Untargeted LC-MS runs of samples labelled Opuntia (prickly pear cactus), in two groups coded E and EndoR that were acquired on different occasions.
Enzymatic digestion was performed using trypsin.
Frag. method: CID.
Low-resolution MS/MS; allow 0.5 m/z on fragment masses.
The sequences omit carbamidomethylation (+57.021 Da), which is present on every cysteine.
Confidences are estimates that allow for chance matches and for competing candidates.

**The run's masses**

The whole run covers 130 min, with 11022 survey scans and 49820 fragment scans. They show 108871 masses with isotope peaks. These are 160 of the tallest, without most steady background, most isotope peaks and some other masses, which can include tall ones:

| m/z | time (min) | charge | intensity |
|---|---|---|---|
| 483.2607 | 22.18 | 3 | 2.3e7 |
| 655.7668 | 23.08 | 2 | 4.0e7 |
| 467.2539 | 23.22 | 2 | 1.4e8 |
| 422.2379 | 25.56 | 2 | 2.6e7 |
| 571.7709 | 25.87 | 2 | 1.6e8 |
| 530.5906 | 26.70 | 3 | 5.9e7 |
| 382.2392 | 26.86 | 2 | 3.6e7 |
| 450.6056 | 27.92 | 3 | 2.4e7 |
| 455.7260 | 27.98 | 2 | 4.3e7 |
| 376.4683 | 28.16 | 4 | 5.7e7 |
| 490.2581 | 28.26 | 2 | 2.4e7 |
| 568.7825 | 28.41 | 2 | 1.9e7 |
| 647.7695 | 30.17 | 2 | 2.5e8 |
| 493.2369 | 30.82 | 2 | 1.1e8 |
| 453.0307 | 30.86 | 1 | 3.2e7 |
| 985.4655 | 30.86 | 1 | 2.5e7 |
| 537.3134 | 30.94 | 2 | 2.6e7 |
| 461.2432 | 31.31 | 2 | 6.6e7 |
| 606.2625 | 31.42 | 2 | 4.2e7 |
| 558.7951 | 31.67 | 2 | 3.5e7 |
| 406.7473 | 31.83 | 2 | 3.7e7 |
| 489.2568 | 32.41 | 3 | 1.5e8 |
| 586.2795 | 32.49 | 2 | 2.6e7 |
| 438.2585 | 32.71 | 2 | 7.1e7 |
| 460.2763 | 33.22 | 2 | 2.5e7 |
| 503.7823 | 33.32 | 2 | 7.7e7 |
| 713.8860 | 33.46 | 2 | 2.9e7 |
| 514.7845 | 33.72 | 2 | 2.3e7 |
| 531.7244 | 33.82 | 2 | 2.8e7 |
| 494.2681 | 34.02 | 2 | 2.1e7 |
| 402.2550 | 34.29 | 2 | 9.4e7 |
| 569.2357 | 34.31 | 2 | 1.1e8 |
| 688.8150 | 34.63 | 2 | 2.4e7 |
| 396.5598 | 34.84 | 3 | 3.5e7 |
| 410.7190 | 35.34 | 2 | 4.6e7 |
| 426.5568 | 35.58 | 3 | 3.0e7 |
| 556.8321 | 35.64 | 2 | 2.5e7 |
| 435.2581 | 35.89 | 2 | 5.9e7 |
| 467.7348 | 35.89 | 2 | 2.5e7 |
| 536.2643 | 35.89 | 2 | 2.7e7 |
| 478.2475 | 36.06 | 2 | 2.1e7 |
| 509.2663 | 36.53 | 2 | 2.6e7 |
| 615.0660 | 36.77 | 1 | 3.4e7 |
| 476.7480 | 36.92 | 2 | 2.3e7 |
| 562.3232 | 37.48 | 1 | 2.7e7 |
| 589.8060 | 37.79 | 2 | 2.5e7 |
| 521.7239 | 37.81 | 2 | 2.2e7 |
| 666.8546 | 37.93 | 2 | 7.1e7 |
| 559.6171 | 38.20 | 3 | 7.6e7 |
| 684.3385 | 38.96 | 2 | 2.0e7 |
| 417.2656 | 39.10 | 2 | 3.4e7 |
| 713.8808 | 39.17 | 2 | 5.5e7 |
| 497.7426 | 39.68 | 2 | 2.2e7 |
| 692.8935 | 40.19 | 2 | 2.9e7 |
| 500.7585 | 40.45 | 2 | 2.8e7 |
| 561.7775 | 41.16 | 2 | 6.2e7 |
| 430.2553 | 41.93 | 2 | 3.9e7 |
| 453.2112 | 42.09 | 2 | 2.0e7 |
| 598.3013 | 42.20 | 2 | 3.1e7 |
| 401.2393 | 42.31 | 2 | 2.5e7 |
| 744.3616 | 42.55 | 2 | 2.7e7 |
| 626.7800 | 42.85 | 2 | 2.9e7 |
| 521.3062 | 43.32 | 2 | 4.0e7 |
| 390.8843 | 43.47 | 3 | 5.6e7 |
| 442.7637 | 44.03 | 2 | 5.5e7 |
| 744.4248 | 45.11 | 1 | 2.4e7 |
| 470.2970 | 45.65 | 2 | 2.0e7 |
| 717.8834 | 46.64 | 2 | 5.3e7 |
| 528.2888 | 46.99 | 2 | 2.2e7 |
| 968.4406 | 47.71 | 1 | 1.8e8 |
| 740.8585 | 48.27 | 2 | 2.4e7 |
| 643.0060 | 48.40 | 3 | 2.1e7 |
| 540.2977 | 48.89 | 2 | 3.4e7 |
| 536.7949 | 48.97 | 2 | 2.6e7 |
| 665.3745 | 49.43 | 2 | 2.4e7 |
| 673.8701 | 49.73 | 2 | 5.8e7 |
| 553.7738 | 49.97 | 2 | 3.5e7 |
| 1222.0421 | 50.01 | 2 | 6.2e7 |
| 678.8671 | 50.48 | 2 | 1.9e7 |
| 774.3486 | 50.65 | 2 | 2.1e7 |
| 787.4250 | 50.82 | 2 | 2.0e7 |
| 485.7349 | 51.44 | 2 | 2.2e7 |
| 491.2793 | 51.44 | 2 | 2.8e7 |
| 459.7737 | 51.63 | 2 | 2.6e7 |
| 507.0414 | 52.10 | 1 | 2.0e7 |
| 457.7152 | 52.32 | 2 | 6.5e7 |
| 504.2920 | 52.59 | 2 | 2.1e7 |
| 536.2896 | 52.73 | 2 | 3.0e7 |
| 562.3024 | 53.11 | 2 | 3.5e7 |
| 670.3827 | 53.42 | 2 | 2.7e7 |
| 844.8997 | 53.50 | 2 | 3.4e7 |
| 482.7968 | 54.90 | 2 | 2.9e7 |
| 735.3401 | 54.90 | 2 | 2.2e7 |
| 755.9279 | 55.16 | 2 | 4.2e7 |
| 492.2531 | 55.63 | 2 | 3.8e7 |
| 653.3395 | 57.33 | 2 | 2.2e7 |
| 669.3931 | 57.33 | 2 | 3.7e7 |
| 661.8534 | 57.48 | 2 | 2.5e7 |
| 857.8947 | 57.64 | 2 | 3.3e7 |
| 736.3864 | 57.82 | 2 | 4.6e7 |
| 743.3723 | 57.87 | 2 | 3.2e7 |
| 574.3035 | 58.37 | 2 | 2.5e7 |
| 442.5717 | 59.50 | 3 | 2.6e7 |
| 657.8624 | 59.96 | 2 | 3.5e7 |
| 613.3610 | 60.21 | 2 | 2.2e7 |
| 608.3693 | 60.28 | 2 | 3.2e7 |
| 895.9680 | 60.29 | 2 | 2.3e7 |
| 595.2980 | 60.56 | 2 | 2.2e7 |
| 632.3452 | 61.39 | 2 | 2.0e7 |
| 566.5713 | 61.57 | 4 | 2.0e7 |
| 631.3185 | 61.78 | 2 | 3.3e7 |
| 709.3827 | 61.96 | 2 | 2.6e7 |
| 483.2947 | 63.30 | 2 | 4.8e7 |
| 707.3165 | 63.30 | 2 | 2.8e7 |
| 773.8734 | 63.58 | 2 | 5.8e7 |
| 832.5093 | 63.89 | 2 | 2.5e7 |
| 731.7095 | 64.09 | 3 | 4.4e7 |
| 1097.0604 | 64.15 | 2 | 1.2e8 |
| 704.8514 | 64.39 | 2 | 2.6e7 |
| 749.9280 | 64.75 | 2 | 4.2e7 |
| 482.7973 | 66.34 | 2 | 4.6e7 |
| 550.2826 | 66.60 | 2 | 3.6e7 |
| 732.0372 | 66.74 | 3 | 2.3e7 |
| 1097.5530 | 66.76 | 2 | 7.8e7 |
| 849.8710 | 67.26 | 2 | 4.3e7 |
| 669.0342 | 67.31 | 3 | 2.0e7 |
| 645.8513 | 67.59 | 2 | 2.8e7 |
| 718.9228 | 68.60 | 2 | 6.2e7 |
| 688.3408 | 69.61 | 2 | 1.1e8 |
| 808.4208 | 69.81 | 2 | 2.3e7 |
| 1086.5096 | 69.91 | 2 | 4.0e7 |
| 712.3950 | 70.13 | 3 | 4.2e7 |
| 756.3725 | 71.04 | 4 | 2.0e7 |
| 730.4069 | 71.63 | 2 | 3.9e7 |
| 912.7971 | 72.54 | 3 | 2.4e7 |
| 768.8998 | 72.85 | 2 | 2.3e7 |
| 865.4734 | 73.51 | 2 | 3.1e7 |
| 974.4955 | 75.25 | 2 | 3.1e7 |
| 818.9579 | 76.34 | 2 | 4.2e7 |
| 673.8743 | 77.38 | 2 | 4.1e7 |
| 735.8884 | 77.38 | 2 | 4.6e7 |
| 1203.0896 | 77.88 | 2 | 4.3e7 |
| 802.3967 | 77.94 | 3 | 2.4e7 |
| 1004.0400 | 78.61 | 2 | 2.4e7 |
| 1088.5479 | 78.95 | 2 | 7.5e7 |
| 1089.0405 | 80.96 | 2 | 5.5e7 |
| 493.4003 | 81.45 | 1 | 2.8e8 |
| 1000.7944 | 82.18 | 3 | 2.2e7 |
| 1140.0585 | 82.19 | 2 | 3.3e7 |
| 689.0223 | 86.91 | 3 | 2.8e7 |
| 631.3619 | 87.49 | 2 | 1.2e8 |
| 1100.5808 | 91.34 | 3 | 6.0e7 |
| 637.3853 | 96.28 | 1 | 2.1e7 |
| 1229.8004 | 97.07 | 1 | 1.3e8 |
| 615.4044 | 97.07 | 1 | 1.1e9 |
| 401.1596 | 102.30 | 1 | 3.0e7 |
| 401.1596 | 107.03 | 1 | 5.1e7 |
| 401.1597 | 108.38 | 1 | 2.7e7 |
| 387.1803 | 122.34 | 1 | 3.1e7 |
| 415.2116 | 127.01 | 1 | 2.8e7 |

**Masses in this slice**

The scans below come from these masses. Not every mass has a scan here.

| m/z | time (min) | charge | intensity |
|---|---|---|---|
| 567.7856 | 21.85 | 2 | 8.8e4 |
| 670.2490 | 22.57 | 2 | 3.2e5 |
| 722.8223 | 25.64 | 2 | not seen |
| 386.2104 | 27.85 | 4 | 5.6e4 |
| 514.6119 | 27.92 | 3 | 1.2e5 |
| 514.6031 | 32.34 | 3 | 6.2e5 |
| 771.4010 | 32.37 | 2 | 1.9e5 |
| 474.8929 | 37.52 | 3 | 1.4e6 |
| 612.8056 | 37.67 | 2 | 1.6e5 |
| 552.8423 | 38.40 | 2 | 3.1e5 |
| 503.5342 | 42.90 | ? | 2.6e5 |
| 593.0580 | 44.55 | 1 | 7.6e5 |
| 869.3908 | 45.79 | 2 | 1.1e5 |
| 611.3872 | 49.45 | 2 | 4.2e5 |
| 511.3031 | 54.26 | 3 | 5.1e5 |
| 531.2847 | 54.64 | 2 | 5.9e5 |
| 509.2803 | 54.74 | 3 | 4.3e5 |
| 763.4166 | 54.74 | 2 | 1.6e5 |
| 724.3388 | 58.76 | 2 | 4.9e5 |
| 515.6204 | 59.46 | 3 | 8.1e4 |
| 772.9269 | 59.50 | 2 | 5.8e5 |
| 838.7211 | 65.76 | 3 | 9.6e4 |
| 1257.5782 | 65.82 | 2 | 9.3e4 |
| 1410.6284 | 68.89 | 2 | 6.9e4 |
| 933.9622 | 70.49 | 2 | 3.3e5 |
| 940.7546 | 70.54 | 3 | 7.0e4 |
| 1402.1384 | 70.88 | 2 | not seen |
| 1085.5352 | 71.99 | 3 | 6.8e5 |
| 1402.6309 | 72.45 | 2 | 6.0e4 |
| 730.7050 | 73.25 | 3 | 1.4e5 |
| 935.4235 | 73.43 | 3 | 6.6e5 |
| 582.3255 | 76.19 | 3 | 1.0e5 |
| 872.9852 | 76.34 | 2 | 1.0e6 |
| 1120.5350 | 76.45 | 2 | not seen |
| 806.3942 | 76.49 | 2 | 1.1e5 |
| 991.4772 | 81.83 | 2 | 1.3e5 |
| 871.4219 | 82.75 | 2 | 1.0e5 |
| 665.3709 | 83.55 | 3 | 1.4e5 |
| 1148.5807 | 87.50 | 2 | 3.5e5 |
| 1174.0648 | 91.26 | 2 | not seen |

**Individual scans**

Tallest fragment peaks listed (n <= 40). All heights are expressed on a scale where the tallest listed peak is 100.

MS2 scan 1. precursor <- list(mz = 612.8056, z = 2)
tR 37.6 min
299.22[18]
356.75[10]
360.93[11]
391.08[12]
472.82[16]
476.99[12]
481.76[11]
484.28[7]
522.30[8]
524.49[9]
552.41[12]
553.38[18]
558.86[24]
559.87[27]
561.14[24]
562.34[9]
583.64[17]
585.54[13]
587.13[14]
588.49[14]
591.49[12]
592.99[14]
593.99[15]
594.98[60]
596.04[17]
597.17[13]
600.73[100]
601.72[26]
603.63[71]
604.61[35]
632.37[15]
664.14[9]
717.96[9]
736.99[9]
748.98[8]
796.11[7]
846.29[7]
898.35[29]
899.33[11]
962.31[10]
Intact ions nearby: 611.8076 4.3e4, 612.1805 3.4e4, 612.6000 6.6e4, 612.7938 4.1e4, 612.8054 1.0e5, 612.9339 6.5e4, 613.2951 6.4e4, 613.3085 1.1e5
Rank 1: YVQMAASLEGR (secure, 98%)
Peak labels: 360.93: y3; 391.08: b3; 481.76: y9^2; 522.30: b4 or y10-18^2; 561.14: y5; 562.34: y5+i; 592.99: b5; 603.63: prec-18^2; 632.37: y6; 664.14: b6; 846.29: b8-18; 962.31: y9

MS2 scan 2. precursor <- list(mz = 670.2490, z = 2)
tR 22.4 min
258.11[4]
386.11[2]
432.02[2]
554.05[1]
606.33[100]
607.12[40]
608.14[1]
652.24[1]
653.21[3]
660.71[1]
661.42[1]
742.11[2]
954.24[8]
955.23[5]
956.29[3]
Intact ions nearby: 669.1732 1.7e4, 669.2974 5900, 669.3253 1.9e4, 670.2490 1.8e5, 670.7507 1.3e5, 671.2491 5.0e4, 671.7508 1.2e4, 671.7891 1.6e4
Rank 1: GAPCPDGMCCSK (probable, 90%)
Peak labels: 386.11: b4; 554.05: y4; 606.33: y10^2; 954.24: y8; 955.23: y8+i

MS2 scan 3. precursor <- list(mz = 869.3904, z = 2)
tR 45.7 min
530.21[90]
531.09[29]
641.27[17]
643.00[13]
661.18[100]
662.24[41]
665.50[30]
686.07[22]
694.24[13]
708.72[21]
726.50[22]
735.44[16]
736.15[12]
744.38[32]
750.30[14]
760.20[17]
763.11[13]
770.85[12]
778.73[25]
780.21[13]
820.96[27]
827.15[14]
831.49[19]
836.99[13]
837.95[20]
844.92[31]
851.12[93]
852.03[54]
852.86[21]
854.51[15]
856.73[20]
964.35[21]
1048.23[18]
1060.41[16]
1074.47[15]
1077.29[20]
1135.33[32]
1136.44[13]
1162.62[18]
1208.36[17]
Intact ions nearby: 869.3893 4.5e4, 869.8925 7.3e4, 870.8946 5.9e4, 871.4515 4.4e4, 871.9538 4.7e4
Rank 1: SYANNN(deam)ELAVMPEER (uncertain, 40%) or SYANN(deam)NELAVMPEER (outside chance, 30%) or SYAN(deam)NNELAVMPEER (outside chance, 25%)
Peak labels (top candidate): 530.21: y4; 531.09: y4+i; 661.18: y5; 662.24: y5+i; 708.72: y12^2; 744.38: y13^2; 760.20: y6; 831.49: y7; 1060.41: b10-17; 1077.29: b10; 1208.36: b11

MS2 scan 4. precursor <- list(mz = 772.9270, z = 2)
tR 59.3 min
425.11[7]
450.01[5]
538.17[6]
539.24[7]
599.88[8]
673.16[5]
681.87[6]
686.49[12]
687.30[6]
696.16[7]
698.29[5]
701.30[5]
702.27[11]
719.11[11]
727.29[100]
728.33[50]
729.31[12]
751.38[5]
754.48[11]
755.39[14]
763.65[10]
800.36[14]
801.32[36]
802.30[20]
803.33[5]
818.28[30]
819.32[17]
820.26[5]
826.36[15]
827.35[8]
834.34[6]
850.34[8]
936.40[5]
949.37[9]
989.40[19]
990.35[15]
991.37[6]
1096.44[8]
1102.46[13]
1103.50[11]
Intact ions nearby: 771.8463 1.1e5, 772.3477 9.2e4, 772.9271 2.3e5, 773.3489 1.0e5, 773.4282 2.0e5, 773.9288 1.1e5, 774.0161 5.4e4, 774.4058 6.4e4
Rank 1: ANASVIYVPPPFAAK (probable, 90%)
Peak labels: 425.11: b5-18; 538.17: b6-18; 539.24: b6-17; 701.30: b7-18; 702.27: b7-17; 719.11: b7; 727.29: y7; 728.33: y7+i; 763.65: prec-18^2; 800.36: b8-18; 801.32: b8-17; 802.30: b8-17+i; 818.28: b8; 819.32: b8+i; 826.36: y8; 827.35: y8+i; 989.40: y9; 990.35: y9+i; 1102.46: y10; 1103.50: y10+i

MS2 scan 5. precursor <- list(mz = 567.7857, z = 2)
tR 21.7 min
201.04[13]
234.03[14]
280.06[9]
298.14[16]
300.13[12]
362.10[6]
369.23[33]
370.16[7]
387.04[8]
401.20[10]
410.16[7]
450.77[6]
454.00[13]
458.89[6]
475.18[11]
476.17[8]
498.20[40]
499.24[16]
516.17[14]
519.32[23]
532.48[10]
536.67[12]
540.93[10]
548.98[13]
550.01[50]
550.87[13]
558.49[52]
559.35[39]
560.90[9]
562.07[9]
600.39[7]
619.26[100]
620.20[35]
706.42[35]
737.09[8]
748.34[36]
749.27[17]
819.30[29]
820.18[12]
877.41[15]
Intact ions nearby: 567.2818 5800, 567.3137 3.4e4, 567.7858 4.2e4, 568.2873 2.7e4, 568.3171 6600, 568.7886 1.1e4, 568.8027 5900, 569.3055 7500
Rank 1: ESVAEGSLQSK (secure, 99%)
Peak labels: 234.03: y2; 298.14: b3-18; 362.10: y3; 387.04: b4; 410.16: y8^2; 450.77: y9-18^2; 475.18: y4; 498.20: b5-18; 499.24: b5-18+i; 516.17: b5; 558.49: prec-18^2; 619.26: y6; 620.20: y6+i; 748.34: y7; 749.27: y7+i; 819.30: y8; 820.18: y8+i

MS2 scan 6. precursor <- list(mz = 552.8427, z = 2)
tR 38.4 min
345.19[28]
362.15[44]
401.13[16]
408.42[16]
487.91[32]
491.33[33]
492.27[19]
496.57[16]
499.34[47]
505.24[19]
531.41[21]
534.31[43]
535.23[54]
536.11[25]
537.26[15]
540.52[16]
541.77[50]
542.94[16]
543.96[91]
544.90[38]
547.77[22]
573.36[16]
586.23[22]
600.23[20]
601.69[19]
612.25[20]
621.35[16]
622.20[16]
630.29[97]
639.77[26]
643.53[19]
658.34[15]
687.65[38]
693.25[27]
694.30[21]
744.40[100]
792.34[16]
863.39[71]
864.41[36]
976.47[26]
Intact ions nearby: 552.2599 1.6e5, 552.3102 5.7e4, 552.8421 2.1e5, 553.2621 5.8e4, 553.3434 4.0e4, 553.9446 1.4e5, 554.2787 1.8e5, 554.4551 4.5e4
Rank 1: KIAVASFQLK (probable, 95%)
Peak labels: 535.23: y4; 536.11: y4+i; 543.96: prec-18^2; 622.20: y5; 693.25: y6; 792.34: y7; 863.39: y8; 864.41: y8+i; 976.47: y9

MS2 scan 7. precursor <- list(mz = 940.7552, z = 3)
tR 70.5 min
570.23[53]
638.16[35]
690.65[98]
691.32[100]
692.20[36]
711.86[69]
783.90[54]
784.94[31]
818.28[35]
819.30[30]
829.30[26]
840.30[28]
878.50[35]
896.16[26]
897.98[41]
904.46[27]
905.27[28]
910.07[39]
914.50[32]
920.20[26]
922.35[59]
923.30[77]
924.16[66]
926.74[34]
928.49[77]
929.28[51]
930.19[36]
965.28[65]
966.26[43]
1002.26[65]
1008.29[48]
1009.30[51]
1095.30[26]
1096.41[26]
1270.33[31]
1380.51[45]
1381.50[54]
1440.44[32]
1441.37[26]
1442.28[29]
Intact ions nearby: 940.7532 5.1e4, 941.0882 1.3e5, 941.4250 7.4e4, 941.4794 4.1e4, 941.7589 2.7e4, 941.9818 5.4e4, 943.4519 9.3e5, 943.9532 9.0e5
Rank 1: MM(ox)EEPLAFTSTWPSTSPATTN(deam)GGYAR (uncertain, 55%) or M(ox)MEEPLAFTSTWPSTSPATTN(deam)GGYAR (outside chance, 30%)
Peak labels (top candidate): 638.16: y6; 691.32: y14^2; 783.90: y15^2; 818.28: b7; 840.30: y8; 897.98: b16-18^2; 928.49: y18^2; 965.28: b8; 966.26: b8+i; 1002.26: y19^2; 1008.29: y10; 1095.30: y11; 1380.51: y14; 1440.44: b12; 1441.37: b12+i

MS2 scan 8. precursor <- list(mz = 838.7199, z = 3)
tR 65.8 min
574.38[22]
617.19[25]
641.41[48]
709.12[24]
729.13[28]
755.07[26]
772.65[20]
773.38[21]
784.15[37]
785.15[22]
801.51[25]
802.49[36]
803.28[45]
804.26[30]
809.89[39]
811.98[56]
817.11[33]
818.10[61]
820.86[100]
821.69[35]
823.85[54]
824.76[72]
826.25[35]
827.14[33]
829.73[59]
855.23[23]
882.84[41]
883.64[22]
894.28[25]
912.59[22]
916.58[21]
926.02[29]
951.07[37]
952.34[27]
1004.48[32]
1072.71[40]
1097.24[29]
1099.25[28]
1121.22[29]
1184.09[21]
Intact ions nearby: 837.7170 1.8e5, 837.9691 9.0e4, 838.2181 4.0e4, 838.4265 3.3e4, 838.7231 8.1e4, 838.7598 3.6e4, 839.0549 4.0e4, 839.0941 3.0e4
Rank 1: SGLLTAADYNNLCQCETLDDIK (probable, 90%)
Peak labels: 617.19: b12^2; 641.41: y10^2; 755.07: y12^2; 811.98: y13^2; 951.07: y15^2; 1072.71: y18^2

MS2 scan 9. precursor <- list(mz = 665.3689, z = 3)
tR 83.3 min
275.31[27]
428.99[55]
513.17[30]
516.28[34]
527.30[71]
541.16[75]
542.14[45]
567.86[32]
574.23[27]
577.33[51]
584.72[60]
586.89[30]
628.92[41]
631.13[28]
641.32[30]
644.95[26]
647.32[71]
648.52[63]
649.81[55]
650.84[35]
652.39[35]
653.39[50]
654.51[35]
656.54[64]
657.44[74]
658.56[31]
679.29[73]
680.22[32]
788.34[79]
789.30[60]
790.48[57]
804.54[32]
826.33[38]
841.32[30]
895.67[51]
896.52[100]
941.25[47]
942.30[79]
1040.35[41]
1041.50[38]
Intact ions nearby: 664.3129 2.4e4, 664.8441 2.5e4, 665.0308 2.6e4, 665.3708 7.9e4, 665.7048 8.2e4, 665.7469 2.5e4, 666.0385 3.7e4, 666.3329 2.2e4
Rank 1: LKDGLSQVLVDFYQLAGK (secure, 99%)
Peak labels: 275.31: y3; 516.28: y5; 527.30: b5 or b10^2; 577.33: y10^2; 584.72: b11^2; 679.29: y6; 680.22: y6+i; 826.33: y7; 841.32: b8; 941.25: y8 or y17^2; 1040.35: y9

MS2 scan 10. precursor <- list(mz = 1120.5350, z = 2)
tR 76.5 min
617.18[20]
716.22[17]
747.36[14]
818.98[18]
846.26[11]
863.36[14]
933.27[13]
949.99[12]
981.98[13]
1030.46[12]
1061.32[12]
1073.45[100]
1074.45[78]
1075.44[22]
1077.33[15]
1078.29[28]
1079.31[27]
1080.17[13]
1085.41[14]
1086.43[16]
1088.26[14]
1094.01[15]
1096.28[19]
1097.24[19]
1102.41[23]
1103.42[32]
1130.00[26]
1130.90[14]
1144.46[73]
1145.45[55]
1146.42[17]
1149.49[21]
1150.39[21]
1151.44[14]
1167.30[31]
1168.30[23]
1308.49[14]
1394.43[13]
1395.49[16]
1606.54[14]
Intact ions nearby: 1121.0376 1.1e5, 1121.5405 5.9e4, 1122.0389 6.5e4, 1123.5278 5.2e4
Rank 1: NSDVVEMASYAPLFVNVNDR (probable, 90%)
Peak labels: 617.18: y5; 716.22: y6; 846.26: b8; 863.36: y7; 933.27: b9; 1073.45: y9; 1074.45: y9+i; 1078.29: b10-18; 1096.28: b10; 1144.46: y10; 1145.45: y10+i; 1150.39: b11-17; 1151.44: b11-17+i; 1167.30: b11; 1168.30: b11+i; 1394.43: y12; 1606.54: b15-17

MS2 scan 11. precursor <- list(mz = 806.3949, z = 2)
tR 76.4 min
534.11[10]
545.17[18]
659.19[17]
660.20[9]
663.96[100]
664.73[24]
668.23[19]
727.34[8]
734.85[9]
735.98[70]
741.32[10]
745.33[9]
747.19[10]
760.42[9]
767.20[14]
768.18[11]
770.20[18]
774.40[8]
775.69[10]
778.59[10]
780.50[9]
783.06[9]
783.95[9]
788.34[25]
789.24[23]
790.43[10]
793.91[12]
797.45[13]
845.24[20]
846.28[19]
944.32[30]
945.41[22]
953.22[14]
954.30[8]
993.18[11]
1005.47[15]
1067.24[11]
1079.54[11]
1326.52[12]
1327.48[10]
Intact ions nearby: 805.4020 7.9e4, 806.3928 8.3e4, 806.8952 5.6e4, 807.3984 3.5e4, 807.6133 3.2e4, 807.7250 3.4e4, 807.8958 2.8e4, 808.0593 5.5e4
Rank 1: DGLPDAVVWNPWDK (probable, 90%)
Peak labels: 545.17: y4; 659.19: y5; 660.20: y5+i; 663.96: y11^2; 668.23: b7; 767.20: b8; 797.45: prec-18^2; 845.24: y6; 944.32: y7; 945.41: y7+i; 953.22: b9; 954.30: b9+i; 1067.24: b10; 1326.52: y11; 1327.48: y11+i

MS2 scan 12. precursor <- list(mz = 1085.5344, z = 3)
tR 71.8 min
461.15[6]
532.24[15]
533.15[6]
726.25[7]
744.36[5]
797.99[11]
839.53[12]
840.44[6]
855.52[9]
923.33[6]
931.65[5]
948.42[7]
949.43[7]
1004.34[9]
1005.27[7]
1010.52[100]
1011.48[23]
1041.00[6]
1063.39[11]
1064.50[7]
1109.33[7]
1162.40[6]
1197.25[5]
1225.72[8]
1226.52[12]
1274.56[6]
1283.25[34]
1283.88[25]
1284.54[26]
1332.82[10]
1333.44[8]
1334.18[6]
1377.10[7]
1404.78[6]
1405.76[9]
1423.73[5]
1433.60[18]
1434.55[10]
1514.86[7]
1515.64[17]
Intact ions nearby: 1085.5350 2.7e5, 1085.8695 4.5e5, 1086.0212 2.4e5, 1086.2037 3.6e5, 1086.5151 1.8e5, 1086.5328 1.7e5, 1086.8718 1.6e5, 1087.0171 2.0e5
Rank 1: IIYGGSVN(deam)GGNCAELAKEEDIDGFLVGGASLK (favoured, 80%)
Peak labels: 532.24: y6; 533.15: y6+i; 726.25: y8-18; 744.36: y8; 839.53: y16^2; 931.65: y18^2; 948.42: y10; 1010.52: y30^3; 1063.39: y11; 1064.50: y11+i; 1197.25: y23^2; 1225.72: y24^2; 1283.25: y25^2; 1332.82: y26^2; 1404.78: y28^2; 1433.60: y29^2; 1514.86: y30^2

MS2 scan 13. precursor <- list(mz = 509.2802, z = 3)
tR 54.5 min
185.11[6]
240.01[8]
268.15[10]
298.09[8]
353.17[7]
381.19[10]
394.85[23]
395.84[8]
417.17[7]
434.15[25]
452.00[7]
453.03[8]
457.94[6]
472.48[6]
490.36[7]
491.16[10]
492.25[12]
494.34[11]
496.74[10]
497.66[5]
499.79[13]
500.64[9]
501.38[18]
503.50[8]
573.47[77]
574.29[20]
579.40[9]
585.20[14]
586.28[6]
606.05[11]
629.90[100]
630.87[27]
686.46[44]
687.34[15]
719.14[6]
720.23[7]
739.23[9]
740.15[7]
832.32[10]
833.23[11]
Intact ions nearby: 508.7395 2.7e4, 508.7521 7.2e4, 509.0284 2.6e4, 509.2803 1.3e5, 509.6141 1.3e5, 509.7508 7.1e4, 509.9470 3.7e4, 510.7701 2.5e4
Rank 1: GPILLEDYHLVEK (probable, 95%)
Peak labels: 240.01: a3; 268.15: b3; 381.19: b4; 394.85: y6^2; 490.36: y12^3; 494.34: b5; 503.50: prec-18^3; 573.47: y9^2; 629.90: y10^2; 686.46: y11^2

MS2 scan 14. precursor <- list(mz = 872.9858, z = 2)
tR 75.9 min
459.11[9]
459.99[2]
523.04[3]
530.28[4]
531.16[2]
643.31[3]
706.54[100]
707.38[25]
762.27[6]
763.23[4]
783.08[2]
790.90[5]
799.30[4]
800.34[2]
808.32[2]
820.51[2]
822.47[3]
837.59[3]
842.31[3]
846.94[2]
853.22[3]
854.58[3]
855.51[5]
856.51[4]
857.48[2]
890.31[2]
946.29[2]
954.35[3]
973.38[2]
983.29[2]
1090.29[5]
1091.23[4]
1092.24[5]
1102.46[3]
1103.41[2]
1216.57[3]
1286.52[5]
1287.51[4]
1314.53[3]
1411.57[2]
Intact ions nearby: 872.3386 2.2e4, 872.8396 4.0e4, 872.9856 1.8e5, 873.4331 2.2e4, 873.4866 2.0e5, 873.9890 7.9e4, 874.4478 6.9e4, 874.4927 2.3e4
Rank 1: YGLPPSFLAGVLAPSQK (secure, 99%)
Peak labels: 459.11: y4; 459.99: y4+i; 530.28: y5; 643.31: y6; 706.54: y14^2; 762.27: b7; 763.23: b7+i; 799.30: y8; 800.34: y8+i; 946.29: b9; 1102.46: b11; 1103.41: b11+i; 1286.52: b13; 1287.51: b13+i; 1314.53: y13

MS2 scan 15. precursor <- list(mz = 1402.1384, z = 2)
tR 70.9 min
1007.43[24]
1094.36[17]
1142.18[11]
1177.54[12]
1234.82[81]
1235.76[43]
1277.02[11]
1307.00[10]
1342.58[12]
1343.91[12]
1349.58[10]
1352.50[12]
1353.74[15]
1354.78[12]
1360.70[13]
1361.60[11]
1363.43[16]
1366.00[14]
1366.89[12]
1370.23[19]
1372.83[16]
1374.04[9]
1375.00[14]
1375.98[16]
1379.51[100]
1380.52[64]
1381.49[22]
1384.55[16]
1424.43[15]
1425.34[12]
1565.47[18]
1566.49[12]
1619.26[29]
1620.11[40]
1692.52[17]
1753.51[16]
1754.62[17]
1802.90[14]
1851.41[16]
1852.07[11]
Rank 1: MMEEPLAFTSTWPSTSPATTNGGYAR (uncertain, 60%)
Peak labels: 1007.43: y10; 1094.36: y11; 1142.18: y22^2; 1379.51: y14; 1380.52: y14+i; 1424.43: b12; 1425.34: b12+i; 1565.47: y15; 1566.49: y15+i; 1753.51: y17; 1754.62: y17+i

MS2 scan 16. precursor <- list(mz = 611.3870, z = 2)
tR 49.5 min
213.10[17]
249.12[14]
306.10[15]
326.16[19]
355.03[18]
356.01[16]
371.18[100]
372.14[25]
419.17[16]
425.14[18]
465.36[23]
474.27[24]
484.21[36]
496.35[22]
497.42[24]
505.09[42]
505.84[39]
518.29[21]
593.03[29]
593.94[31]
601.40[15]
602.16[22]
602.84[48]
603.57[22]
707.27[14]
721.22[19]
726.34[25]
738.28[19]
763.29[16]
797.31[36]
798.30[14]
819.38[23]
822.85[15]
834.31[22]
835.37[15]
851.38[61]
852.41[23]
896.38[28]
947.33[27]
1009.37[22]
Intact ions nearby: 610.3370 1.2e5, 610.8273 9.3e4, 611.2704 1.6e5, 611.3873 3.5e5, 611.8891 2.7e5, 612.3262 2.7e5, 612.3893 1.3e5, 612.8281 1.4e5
Rank 1: VIIVANQLPVR (secure, 99%)
Peak labels: 213.10: b2; 326.16: b3; 371.18: y3; 372.14: y3+i; 425.14: b4; 484.21: y4; 505.09: y9^2; 602.16: prec-18^2; 721.22: b7-17; 726.34: y6; 738.28: b7; 797.31: y7; 798.30: y7+i; 834.31: b8-17; 851.38: b8; 852.41: b8+i; 896.38: y8; 1009.37: y9

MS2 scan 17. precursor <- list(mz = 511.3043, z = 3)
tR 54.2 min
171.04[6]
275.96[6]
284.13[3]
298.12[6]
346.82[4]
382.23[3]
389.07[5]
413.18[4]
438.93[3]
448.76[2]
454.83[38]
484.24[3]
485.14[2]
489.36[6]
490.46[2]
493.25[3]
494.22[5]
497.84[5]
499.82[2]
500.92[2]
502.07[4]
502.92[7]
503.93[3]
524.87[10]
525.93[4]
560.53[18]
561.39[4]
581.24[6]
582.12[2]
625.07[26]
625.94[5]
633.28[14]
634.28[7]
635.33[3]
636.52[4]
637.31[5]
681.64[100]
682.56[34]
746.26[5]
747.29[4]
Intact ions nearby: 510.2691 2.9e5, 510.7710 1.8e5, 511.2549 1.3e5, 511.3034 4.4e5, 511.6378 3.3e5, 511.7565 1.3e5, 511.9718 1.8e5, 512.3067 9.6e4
Rank 1: AVLEAATIAGLHPLR (secure, 99%)
Peak labels: 171.04: b2; 284.13: b3; 382.23: y7^2; 413.18: b4; 438.93: y8^2; 454.83: y13^3; 484.24: b5; 489.36: y9^2; 524.87: y10^2; 560.53: y11^2; 625.07: y12^2; 681.64: y13^2

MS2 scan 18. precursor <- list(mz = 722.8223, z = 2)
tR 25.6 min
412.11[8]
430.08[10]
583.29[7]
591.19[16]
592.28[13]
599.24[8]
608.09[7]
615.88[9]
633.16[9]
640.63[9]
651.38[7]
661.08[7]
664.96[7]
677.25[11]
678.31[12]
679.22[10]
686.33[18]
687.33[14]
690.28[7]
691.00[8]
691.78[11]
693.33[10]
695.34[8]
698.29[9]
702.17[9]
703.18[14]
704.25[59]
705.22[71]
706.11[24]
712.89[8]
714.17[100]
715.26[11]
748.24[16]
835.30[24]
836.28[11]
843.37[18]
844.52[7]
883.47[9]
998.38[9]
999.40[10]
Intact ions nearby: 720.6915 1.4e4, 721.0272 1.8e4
Rank 1: QCSAYSANLSSEK (probable, 90%)
Peak labels: 430.08: b4-17; 677.25: y6; 714.17: prec-18^2; 748.24: y7; 835.30: y8; 836.28: y8+i; 998.38: y9

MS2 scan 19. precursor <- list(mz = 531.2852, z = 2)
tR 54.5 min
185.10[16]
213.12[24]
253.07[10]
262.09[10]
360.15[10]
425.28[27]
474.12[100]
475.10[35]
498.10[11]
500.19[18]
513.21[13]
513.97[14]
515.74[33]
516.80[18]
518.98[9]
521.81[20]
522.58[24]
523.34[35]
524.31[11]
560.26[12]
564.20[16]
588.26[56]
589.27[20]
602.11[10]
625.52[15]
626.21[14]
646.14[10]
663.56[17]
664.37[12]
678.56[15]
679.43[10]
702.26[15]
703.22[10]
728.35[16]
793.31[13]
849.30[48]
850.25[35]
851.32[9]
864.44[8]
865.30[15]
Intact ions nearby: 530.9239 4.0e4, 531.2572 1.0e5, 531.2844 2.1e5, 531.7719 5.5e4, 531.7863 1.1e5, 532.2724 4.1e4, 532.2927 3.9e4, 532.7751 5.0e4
Rank 1: VLFDIPN(deam)SR (probable, 95%)
Peak labels: 185.10: a2; 213.12: b2; 262.09: y2; 360.15: b3; 425.28: y7^2; 474.12: y4; 560.26: a5; 588.26: b5; 589.27: b5+i; 702.26: y6; 849.30: y7

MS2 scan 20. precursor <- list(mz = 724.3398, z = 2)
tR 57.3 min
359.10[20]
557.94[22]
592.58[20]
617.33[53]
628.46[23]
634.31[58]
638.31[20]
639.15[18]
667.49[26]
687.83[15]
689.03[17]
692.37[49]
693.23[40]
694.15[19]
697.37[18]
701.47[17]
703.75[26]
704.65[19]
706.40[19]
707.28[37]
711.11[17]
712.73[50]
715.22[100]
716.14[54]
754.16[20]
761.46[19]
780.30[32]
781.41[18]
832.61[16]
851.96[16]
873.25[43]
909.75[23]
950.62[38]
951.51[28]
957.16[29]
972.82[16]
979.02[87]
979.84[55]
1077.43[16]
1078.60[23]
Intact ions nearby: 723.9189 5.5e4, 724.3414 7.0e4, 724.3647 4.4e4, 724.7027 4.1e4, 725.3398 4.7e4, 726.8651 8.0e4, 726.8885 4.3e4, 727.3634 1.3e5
Rank 1: no peptide assigned

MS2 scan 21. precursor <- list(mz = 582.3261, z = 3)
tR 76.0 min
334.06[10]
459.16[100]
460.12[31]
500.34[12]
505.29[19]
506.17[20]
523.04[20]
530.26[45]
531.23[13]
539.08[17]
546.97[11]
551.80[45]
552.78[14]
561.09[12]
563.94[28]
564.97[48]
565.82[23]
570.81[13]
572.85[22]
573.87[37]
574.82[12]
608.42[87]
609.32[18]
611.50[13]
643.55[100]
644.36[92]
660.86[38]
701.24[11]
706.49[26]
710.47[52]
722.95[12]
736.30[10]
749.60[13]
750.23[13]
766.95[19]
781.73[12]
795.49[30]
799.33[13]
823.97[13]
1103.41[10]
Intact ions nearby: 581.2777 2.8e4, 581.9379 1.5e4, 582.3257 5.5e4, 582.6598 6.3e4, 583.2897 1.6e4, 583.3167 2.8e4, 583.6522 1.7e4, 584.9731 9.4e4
Same neutral mass as scan 14, at another charge and at about the same time. Recurring here: that scan's y4, y5, y8 and y14^2.
Rank 1: YGLPPSFLAGVLAPSQK (probable, 90%)
Peak labels: 334.06: b3; 459.16: y4; 460.12: y4+i; 500.34: a5; 530.26: y5; 531.23: y5+i; 551.80: b11^2; 608.42: b12^2; 643.55: y6 or b13^2; 706.49: y14^2; 736.30: b15^2; 799.33: y8

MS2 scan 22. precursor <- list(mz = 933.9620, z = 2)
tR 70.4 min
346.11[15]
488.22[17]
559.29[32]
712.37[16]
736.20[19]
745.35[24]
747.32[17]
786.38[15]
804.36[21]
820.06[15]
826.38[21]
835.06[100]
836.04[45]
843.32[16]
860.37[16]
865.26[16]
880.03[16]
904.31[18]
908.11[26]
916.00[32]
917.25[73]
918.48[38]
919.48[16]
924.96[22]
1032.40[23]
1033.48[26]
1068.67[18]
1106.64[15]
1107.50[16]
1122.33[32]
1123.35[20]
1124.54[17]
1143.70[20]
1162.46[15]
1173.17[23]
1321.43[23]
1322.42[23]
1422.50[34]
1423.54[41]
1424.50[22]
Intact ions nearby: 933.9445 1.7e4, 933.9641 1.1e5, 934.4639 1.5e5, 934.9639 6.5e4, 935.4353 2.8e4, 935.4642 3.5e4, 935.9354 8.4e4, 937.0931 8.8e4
Rank 1: VVFVTCEDGDSVADLLK (secure, 99%)
Peak labels: 346.11: b3; 488.22: y4; 559.29: y5; 745.35: y7; 835.06: y15^2; 843.32: y8-17; 860.37: y8; 917.25: y9; 924.96: prec-18^2; 1032.40: y10; 1122.33: b10; 1123.35: b10+i; 1321.43: y12; 1322.42: y12+i; 1422.50: y13

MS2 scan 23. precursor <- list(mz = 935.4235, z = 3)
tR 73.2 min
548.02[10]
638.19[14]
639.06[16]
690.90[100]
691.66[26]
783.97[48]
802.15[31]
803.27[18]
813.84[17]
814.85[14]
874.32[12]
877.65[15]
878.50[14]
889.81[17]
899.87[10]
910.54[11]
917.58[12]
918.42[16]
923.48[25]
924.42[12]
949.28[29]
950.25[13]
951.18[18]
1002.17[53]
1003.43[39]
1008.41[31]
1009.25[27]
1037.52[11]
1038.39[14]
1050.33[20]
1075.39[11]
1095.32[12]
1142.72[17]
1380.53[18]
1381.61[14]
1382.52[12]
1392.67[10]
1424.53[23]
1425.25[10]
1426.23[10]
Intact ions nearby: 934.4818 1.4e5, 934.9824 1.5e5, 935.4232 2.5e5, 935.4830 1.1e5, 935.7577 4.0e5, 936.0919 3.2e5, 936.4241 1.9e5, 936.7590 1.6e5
Rank 1: MMEEPLAFTSTWPSTSPATTN(deam)GGYAR (favoured, 80%)
Peak labels: 638.19: y6; 690.90: y14^2; 783.97: y15^2; 802.15: b7; 803.27: b7+i; 889.81: b16-18^2; 949.28: b8; 950.25: b8+i; 1002.17: y19^2; 1008.41: y10; 1037.52: y20^2; 1050.33: b9; 1095.32: y11; 1142.72: y22^2; 1380.53: y14; 1381.61: y14+i; 1424.53: b12

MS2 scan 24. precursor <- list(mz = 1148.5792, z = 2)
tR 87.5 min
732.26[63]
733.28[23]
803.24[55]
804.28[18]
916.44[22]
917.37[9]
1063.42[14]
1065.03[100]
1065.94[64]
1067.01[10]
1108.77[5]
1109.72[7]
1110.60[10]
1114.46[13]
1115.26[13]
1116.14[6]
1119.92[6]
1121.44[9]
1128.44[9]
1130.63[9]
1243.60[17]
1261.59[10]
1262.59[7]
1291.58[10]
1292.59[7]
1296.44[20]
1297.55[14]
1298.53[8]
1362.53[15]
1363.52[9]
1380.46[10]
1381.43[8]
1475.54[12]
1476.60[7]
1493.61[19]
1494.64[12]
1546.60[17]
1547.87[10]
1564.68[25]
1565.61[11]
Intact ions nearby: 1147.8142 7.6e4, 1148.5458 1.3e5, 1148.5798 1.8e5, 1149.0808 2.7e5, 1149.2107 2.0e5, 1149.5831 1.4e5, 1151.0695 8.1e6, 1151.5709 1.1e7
Rank 1: YATGDEIALADLFLAPQMGATK (probable, 90%)
Peak labels: 732.26: y7; 733.28: y7+i; 803.24: y8; 804.28: y8+i; 916.44: y9; 917.37: y9+i; 1063.42: y10; 1291.58: y12; 1292.59: y12+i; 1362.53: y13 or b13-18; 1380.46: b13; 1381.43: b13+i; 1475.54: y14 or b14-18; 1493.61: b14; 1494.64: b14+i; 1546.60: y15 or b15-18; 1564.68: b15; 1565.61: b15+i

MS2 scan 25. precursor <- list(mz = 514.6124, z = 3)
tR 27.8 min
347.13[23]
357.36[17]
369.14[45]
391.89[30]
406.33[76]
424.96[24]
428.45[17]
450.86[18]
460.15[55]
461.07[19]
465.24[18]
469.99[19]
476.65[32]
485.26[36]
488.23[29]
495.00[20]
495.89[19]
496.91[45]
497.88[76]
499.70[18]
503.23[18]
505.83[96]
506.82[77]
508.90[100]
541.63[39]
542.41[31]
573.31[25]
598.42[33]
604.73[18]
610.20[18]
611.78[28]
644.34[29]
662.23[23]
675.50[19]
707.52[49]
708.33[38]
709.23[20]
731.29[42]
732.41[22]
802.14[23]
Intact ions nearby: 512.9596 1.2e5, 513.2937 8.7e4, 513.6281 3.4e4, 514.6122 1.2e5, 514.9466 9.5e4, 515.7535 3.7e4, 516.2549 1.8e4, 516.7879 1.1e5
Rank 1: KSAQHCVSALLTAR (secure, 99%)
Peak labels: 347.13: y3; 406.33: b7^2; 460.15: y4; 461.07: y4+i; 485.26: b9^2; 508.90: prec-18^3; 541.63: b10^2; 573.31: y5; 598.42: b11^2; 644.34: y6; 675.50: b13-18^2; 707.52: y13^2; 731.29: y7; 732.41: y7+i

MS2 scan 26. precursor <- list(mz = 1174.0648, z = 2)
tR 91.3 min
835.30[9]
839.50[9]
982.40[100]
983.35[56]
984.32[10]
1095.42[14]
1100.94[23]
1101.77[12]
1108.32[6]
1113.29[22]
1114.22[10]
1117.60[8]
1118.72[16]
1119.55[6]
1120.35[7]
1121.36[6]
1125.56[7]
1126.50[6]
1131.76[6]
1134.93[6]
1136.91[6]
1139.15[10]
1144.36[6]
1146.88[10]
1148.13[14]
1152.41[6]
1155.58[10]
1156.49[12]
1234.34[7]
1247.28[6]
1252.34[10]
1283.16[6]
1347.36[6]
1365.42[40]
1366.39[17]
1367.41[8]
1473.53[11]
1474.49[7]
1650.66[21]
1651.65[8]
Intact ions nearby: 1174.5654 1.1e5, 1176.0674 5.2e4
Rank 1: VFIMDN(deam)CEELIPEYLSFVK (outside chance, 25%) or VFIMDN(deam)CEEIIPEYLSFVK (outside chance, 25%)
Peak labels (top candidate): 982.40: y8; 983.35: y8+i; 1095.42: y9; 1139.15: b9; 1234.34: b10-18; 1252.34: b10; 1347.36: b11-18; 1365.42: b11; 1366.39: b11+i

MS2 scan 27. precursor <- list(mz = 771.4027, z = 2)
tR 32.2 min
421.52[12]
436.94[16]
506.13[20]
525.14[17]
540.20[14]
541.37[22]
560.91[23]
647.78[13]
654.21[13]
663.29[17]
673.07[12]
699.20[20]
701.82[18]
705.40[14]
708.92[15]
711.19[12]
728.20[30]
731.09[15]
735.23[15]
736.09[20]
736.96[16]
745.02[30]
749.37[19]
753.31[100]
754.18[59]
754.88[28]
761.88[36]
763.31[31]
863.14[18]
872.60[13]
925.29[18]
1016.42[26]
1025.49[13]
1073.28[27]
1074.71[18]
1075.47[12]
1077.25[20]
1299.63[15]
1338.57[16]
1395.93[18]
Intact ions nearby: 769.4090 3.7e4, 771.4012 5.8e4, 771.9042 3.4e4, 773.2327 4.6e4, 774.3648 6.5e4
Rank 1: SRPIYITGESYAGK (secure, 98%)
Peak labels: 525.14: y5; 654.21: y6; 711.19: y7; 728.20: y13^2; 763.31: prec-17^2; 925.29: y9; 1338.57: b12

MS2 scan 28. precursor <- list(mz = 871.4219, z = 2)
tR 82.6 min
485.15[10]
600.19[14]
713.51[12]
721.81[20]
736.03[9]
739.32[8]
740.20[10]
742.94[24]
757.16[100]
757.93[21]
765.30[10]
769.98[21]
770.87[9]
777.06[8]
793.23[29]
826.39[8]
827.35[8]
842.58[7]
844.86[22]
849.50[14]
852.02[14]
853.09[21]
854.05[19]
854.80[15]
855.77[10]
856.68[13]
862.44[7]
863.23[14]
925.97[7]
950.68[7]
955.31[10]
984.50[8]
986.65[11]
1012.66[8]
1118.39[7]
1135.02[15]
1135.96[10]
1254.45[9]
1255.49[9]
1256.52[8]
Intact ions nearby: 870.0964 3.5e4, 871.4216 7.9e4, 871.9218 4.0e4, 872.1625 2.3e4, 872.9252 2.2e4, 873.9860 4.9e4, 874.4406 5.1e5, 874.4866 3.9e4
Rank 1: WLGMGNQELLDYFR (secure, 99%)
Peak labels: 485.15: y3; 600.19: y4; 721.81: y12^2; 826.39: y6; 862.44: prec-18^2; 955.31: y7; 1254.45: y10

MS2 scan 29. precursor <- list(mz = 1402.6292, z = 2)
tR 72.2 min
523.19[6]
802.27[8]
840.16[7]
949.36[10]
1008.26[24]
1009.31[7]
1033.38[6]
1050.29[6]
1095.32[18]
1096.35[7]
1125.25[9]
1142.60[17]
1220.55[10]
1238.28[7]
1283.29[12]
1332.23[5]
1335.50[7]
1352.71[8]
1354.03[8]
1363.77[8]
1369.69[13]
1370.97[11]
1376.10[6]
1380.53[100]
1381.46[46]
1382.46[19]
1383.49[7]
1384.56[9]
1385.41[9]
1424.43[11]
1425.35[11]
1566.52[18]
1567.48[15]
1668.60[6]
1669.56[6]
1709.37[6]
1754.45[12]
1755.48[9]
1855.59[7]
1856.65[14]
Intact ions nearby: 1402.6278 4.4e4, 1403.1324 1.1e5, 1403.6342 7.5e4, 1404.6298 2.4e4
Rank 1: MMEEPLAFTSTWPSTSPATTN(deam)GGYAR (probable, 85%)
Peak labels: 523.19: y5; 802.27: b7; 840.16: y8; 949.36: b8; 1008.26: y10; 1009.31: y10+i; 1050.29: b9; 1095.32: y11; 1096.35: y11+i; 1142.60: y22^2; 1220.55: b11-18; 1238.28: b11; 1283.29: y13; 1380.53: y14; 1381.46: y14+i; 1424.43: b12; 1425.35: b12+i; 1566.52: y15; 1567.48: y15+i; 1709.37: b15; 1754.45: y17; 1755.48: y17+i; 1855.59: y18

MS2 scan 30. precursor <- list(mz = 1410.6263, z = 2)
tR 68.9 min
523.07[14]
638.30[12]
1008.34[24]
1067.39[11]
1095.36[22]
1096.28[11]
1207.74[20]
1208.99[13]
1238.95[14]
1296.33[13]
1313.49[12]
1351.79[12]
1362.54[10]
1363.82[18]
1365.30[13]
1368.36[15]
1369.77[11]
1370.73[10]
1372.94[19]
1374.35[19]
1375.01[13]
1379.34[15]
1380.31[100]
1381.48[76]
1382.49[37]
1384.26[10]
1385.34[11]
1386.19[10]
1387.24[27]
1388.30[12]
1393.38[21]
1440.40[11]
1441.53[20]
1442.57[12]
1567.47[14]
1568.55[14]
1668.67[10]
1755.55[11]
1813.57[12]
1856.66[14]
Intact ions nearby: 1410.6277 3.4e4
Rank 1: M(ox)MEEPLAFTSTWPSTSPATTN(deam)GGYAR (uncertain, 45%) or MM(ox)EEPLAFTSTWPSTSPATTN(deam)GGYAR (outside chance, 10%)
Peak labels (top candidate): 523.07: y5; 638.30: y6; 1008.34: y10; 1095.36: y11; 1096.28: y11+i; 1362.54: y14-18; 1380.31: y14; 1381.48: y14+i; 1440.40: b12

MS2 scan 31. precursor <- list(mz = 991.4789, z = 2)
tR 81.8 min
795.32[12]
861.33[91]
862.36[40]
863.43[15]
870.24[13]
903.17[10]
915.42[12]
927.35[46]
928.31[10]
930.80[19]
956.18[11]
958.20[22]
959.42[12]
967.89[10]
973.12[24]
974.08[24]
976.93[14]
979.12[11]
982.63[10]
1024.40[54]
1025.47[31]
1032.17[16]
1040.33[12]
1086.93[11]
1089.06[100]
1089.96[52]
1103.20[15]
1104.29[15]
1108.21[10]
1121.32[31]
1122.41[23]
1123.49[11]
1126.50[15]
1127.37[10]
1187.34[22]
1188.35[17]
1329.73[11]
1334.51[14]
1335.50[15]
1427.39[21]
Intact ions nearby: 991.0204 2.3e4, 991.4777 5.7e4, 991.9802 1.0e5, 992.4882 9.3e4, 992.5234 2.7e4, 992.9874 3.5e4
Rank 1: DQIGSFFYYPSLNFQR (favoured, 75%)
Peak labels: 795.32: b7; 861.33: y7; 862.36: y7+i; 958.20: b8; 982.63: prec-18^2; 1024.40: y8; 1025.47: y8+i; 1104.29: b9-17; 1121.32: b9; 1122.41: b9+i; 1187.34: y9; 1188.35: y9+i; 1334.51: y10

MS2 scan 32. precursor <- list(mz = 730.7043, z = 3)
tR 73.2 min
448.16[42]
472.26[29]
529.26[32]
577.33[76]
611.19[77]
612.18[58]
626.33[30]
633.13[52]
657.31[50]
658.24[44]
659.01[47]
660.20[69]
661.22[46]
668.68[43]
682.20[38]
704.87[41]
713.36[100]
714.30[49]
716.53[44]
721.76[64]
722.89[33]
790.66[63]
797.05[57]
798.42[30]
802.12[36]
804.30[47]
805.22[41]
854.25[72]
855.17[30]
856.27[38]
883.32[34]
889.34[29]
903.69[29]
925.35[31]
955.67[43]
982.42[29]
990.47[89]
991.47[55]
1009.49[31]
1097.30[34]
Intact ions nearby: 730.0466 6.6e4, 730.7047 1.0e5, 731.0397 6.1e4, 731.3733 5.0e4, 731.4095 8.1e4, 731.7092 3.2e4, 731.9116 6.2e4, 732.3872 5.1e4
Rank 1: VKPDLDALGALGDAGWYCIR (probable, 90%)
Peak labels: 448.16: y3; 611.19: y4; 633.13: b13^2; 668.68: b14^2; 790.66: b16^2; 797.05: y5; 854.25: y6; 855.17: y6+i; 925.35: y7; 982.42: y18^2; 1097.30: y9

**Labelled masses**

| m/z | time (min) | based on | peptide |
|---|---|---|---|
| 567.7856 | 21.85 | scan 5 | ESVAEGSLQSK |
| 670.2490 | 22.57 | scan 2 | GAPCPDGMCCSK |
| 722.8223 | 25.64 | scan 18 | QCSAYSANLSSEK |
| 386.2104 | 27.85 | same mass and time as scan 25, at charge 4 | KSAQHCVSALLTAR |
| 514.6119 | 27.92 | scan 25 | KSAQHCVSALLTAR |
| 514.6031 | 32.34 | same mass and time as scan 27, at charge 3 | SRPIYITGESYAGK |
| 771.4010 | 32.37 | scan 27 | SRPIYITGESYAGK |
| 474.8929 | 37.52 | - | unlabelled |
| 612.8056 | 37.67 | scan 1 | YVQMAASLEGR |
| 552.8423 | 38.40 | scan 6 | KIAVASFQLK |
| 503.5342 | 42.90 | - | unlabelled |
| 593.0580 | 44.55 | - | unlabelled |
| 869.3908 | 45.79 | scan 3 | SYANNN(deam)ELAVMPEER (site uncertain) |
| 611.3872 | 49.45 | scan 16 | VIIVANQLPVR |
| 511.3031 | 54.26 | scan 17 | AVLEAATIAGLHPLR |
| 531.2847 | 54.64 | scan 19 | VLFDIPN(deam)SR |
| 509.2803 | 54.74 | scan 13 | GPILLEDYHLVEK |
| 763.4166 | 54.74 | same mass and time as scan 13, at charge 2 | GPILLEDYHLVEK |
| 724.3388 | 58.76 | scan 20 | unlabelled |
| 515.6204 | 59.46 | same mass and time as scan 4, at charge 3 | ANASVIYVPPPFAAK |
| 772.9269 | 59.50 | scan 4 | ANASVIYVPPPFAAK |
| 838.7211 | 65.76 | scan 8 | SGLLTAADYNNLCQCETLDDIK |
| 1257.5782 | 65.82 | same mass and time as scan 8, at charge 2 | SGLLTAADYNNLCQCETLDDIK |
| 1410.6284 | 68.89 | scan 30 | M(ox)MEEPLAFTSTWPSTSPATTN(deam)GGYAR (only a guess) |
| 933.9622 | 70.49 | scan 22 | VVFVTCEDGDSVADLLK |
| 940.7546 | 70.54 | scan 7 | MM(ox)EEPLAFTSTWPSTSPATTN(deam)GGYAR (site uncertain) |
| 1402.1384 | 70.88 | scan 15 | MMEEPLAFTSTWPSTSPATTNGGYAR (uncertain) |
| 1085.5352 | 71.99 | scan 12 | IIYGGSVN(deam)GGNCAELAKEEDIDGFLVGGASLK (uncertain) |
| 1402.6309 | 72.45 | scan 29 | MMEEPLAFTSTWPSTSPATTN(deam)GGYAR |
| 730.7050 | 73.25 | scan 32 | VKPDLDALGALGDAGWYCIR |
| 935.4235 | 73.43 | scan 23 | MMEEPLAFTSTWPSTSPATTN(deam)GGYAR (uncertain) |
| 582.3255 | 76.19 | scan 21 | YGLPPSFLAGVLAPSQK |
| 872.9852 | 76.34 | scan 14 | YGLPPSFLAGVLAPSQK |
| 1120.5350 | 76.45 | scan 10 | NSDVVEMASYAPLFVNVNDR |
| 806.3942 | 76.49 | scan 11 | DGLPDAVVWNPWDK |
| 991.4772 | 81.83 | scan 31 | DQIGSFFYYPSLNFQR (uncertain) |
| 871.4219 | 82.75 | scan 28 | WLGMGNQELLDYFR |
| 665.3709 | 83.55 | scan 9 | LKDGLSQVLVDFYQLAGK |
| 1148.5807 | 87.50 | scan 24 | YATGDEIALADLFLAPQMGATK |
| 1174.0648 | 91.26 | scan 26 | VFIMDN(deam)CEELIPEYLSFVK (only a guess) |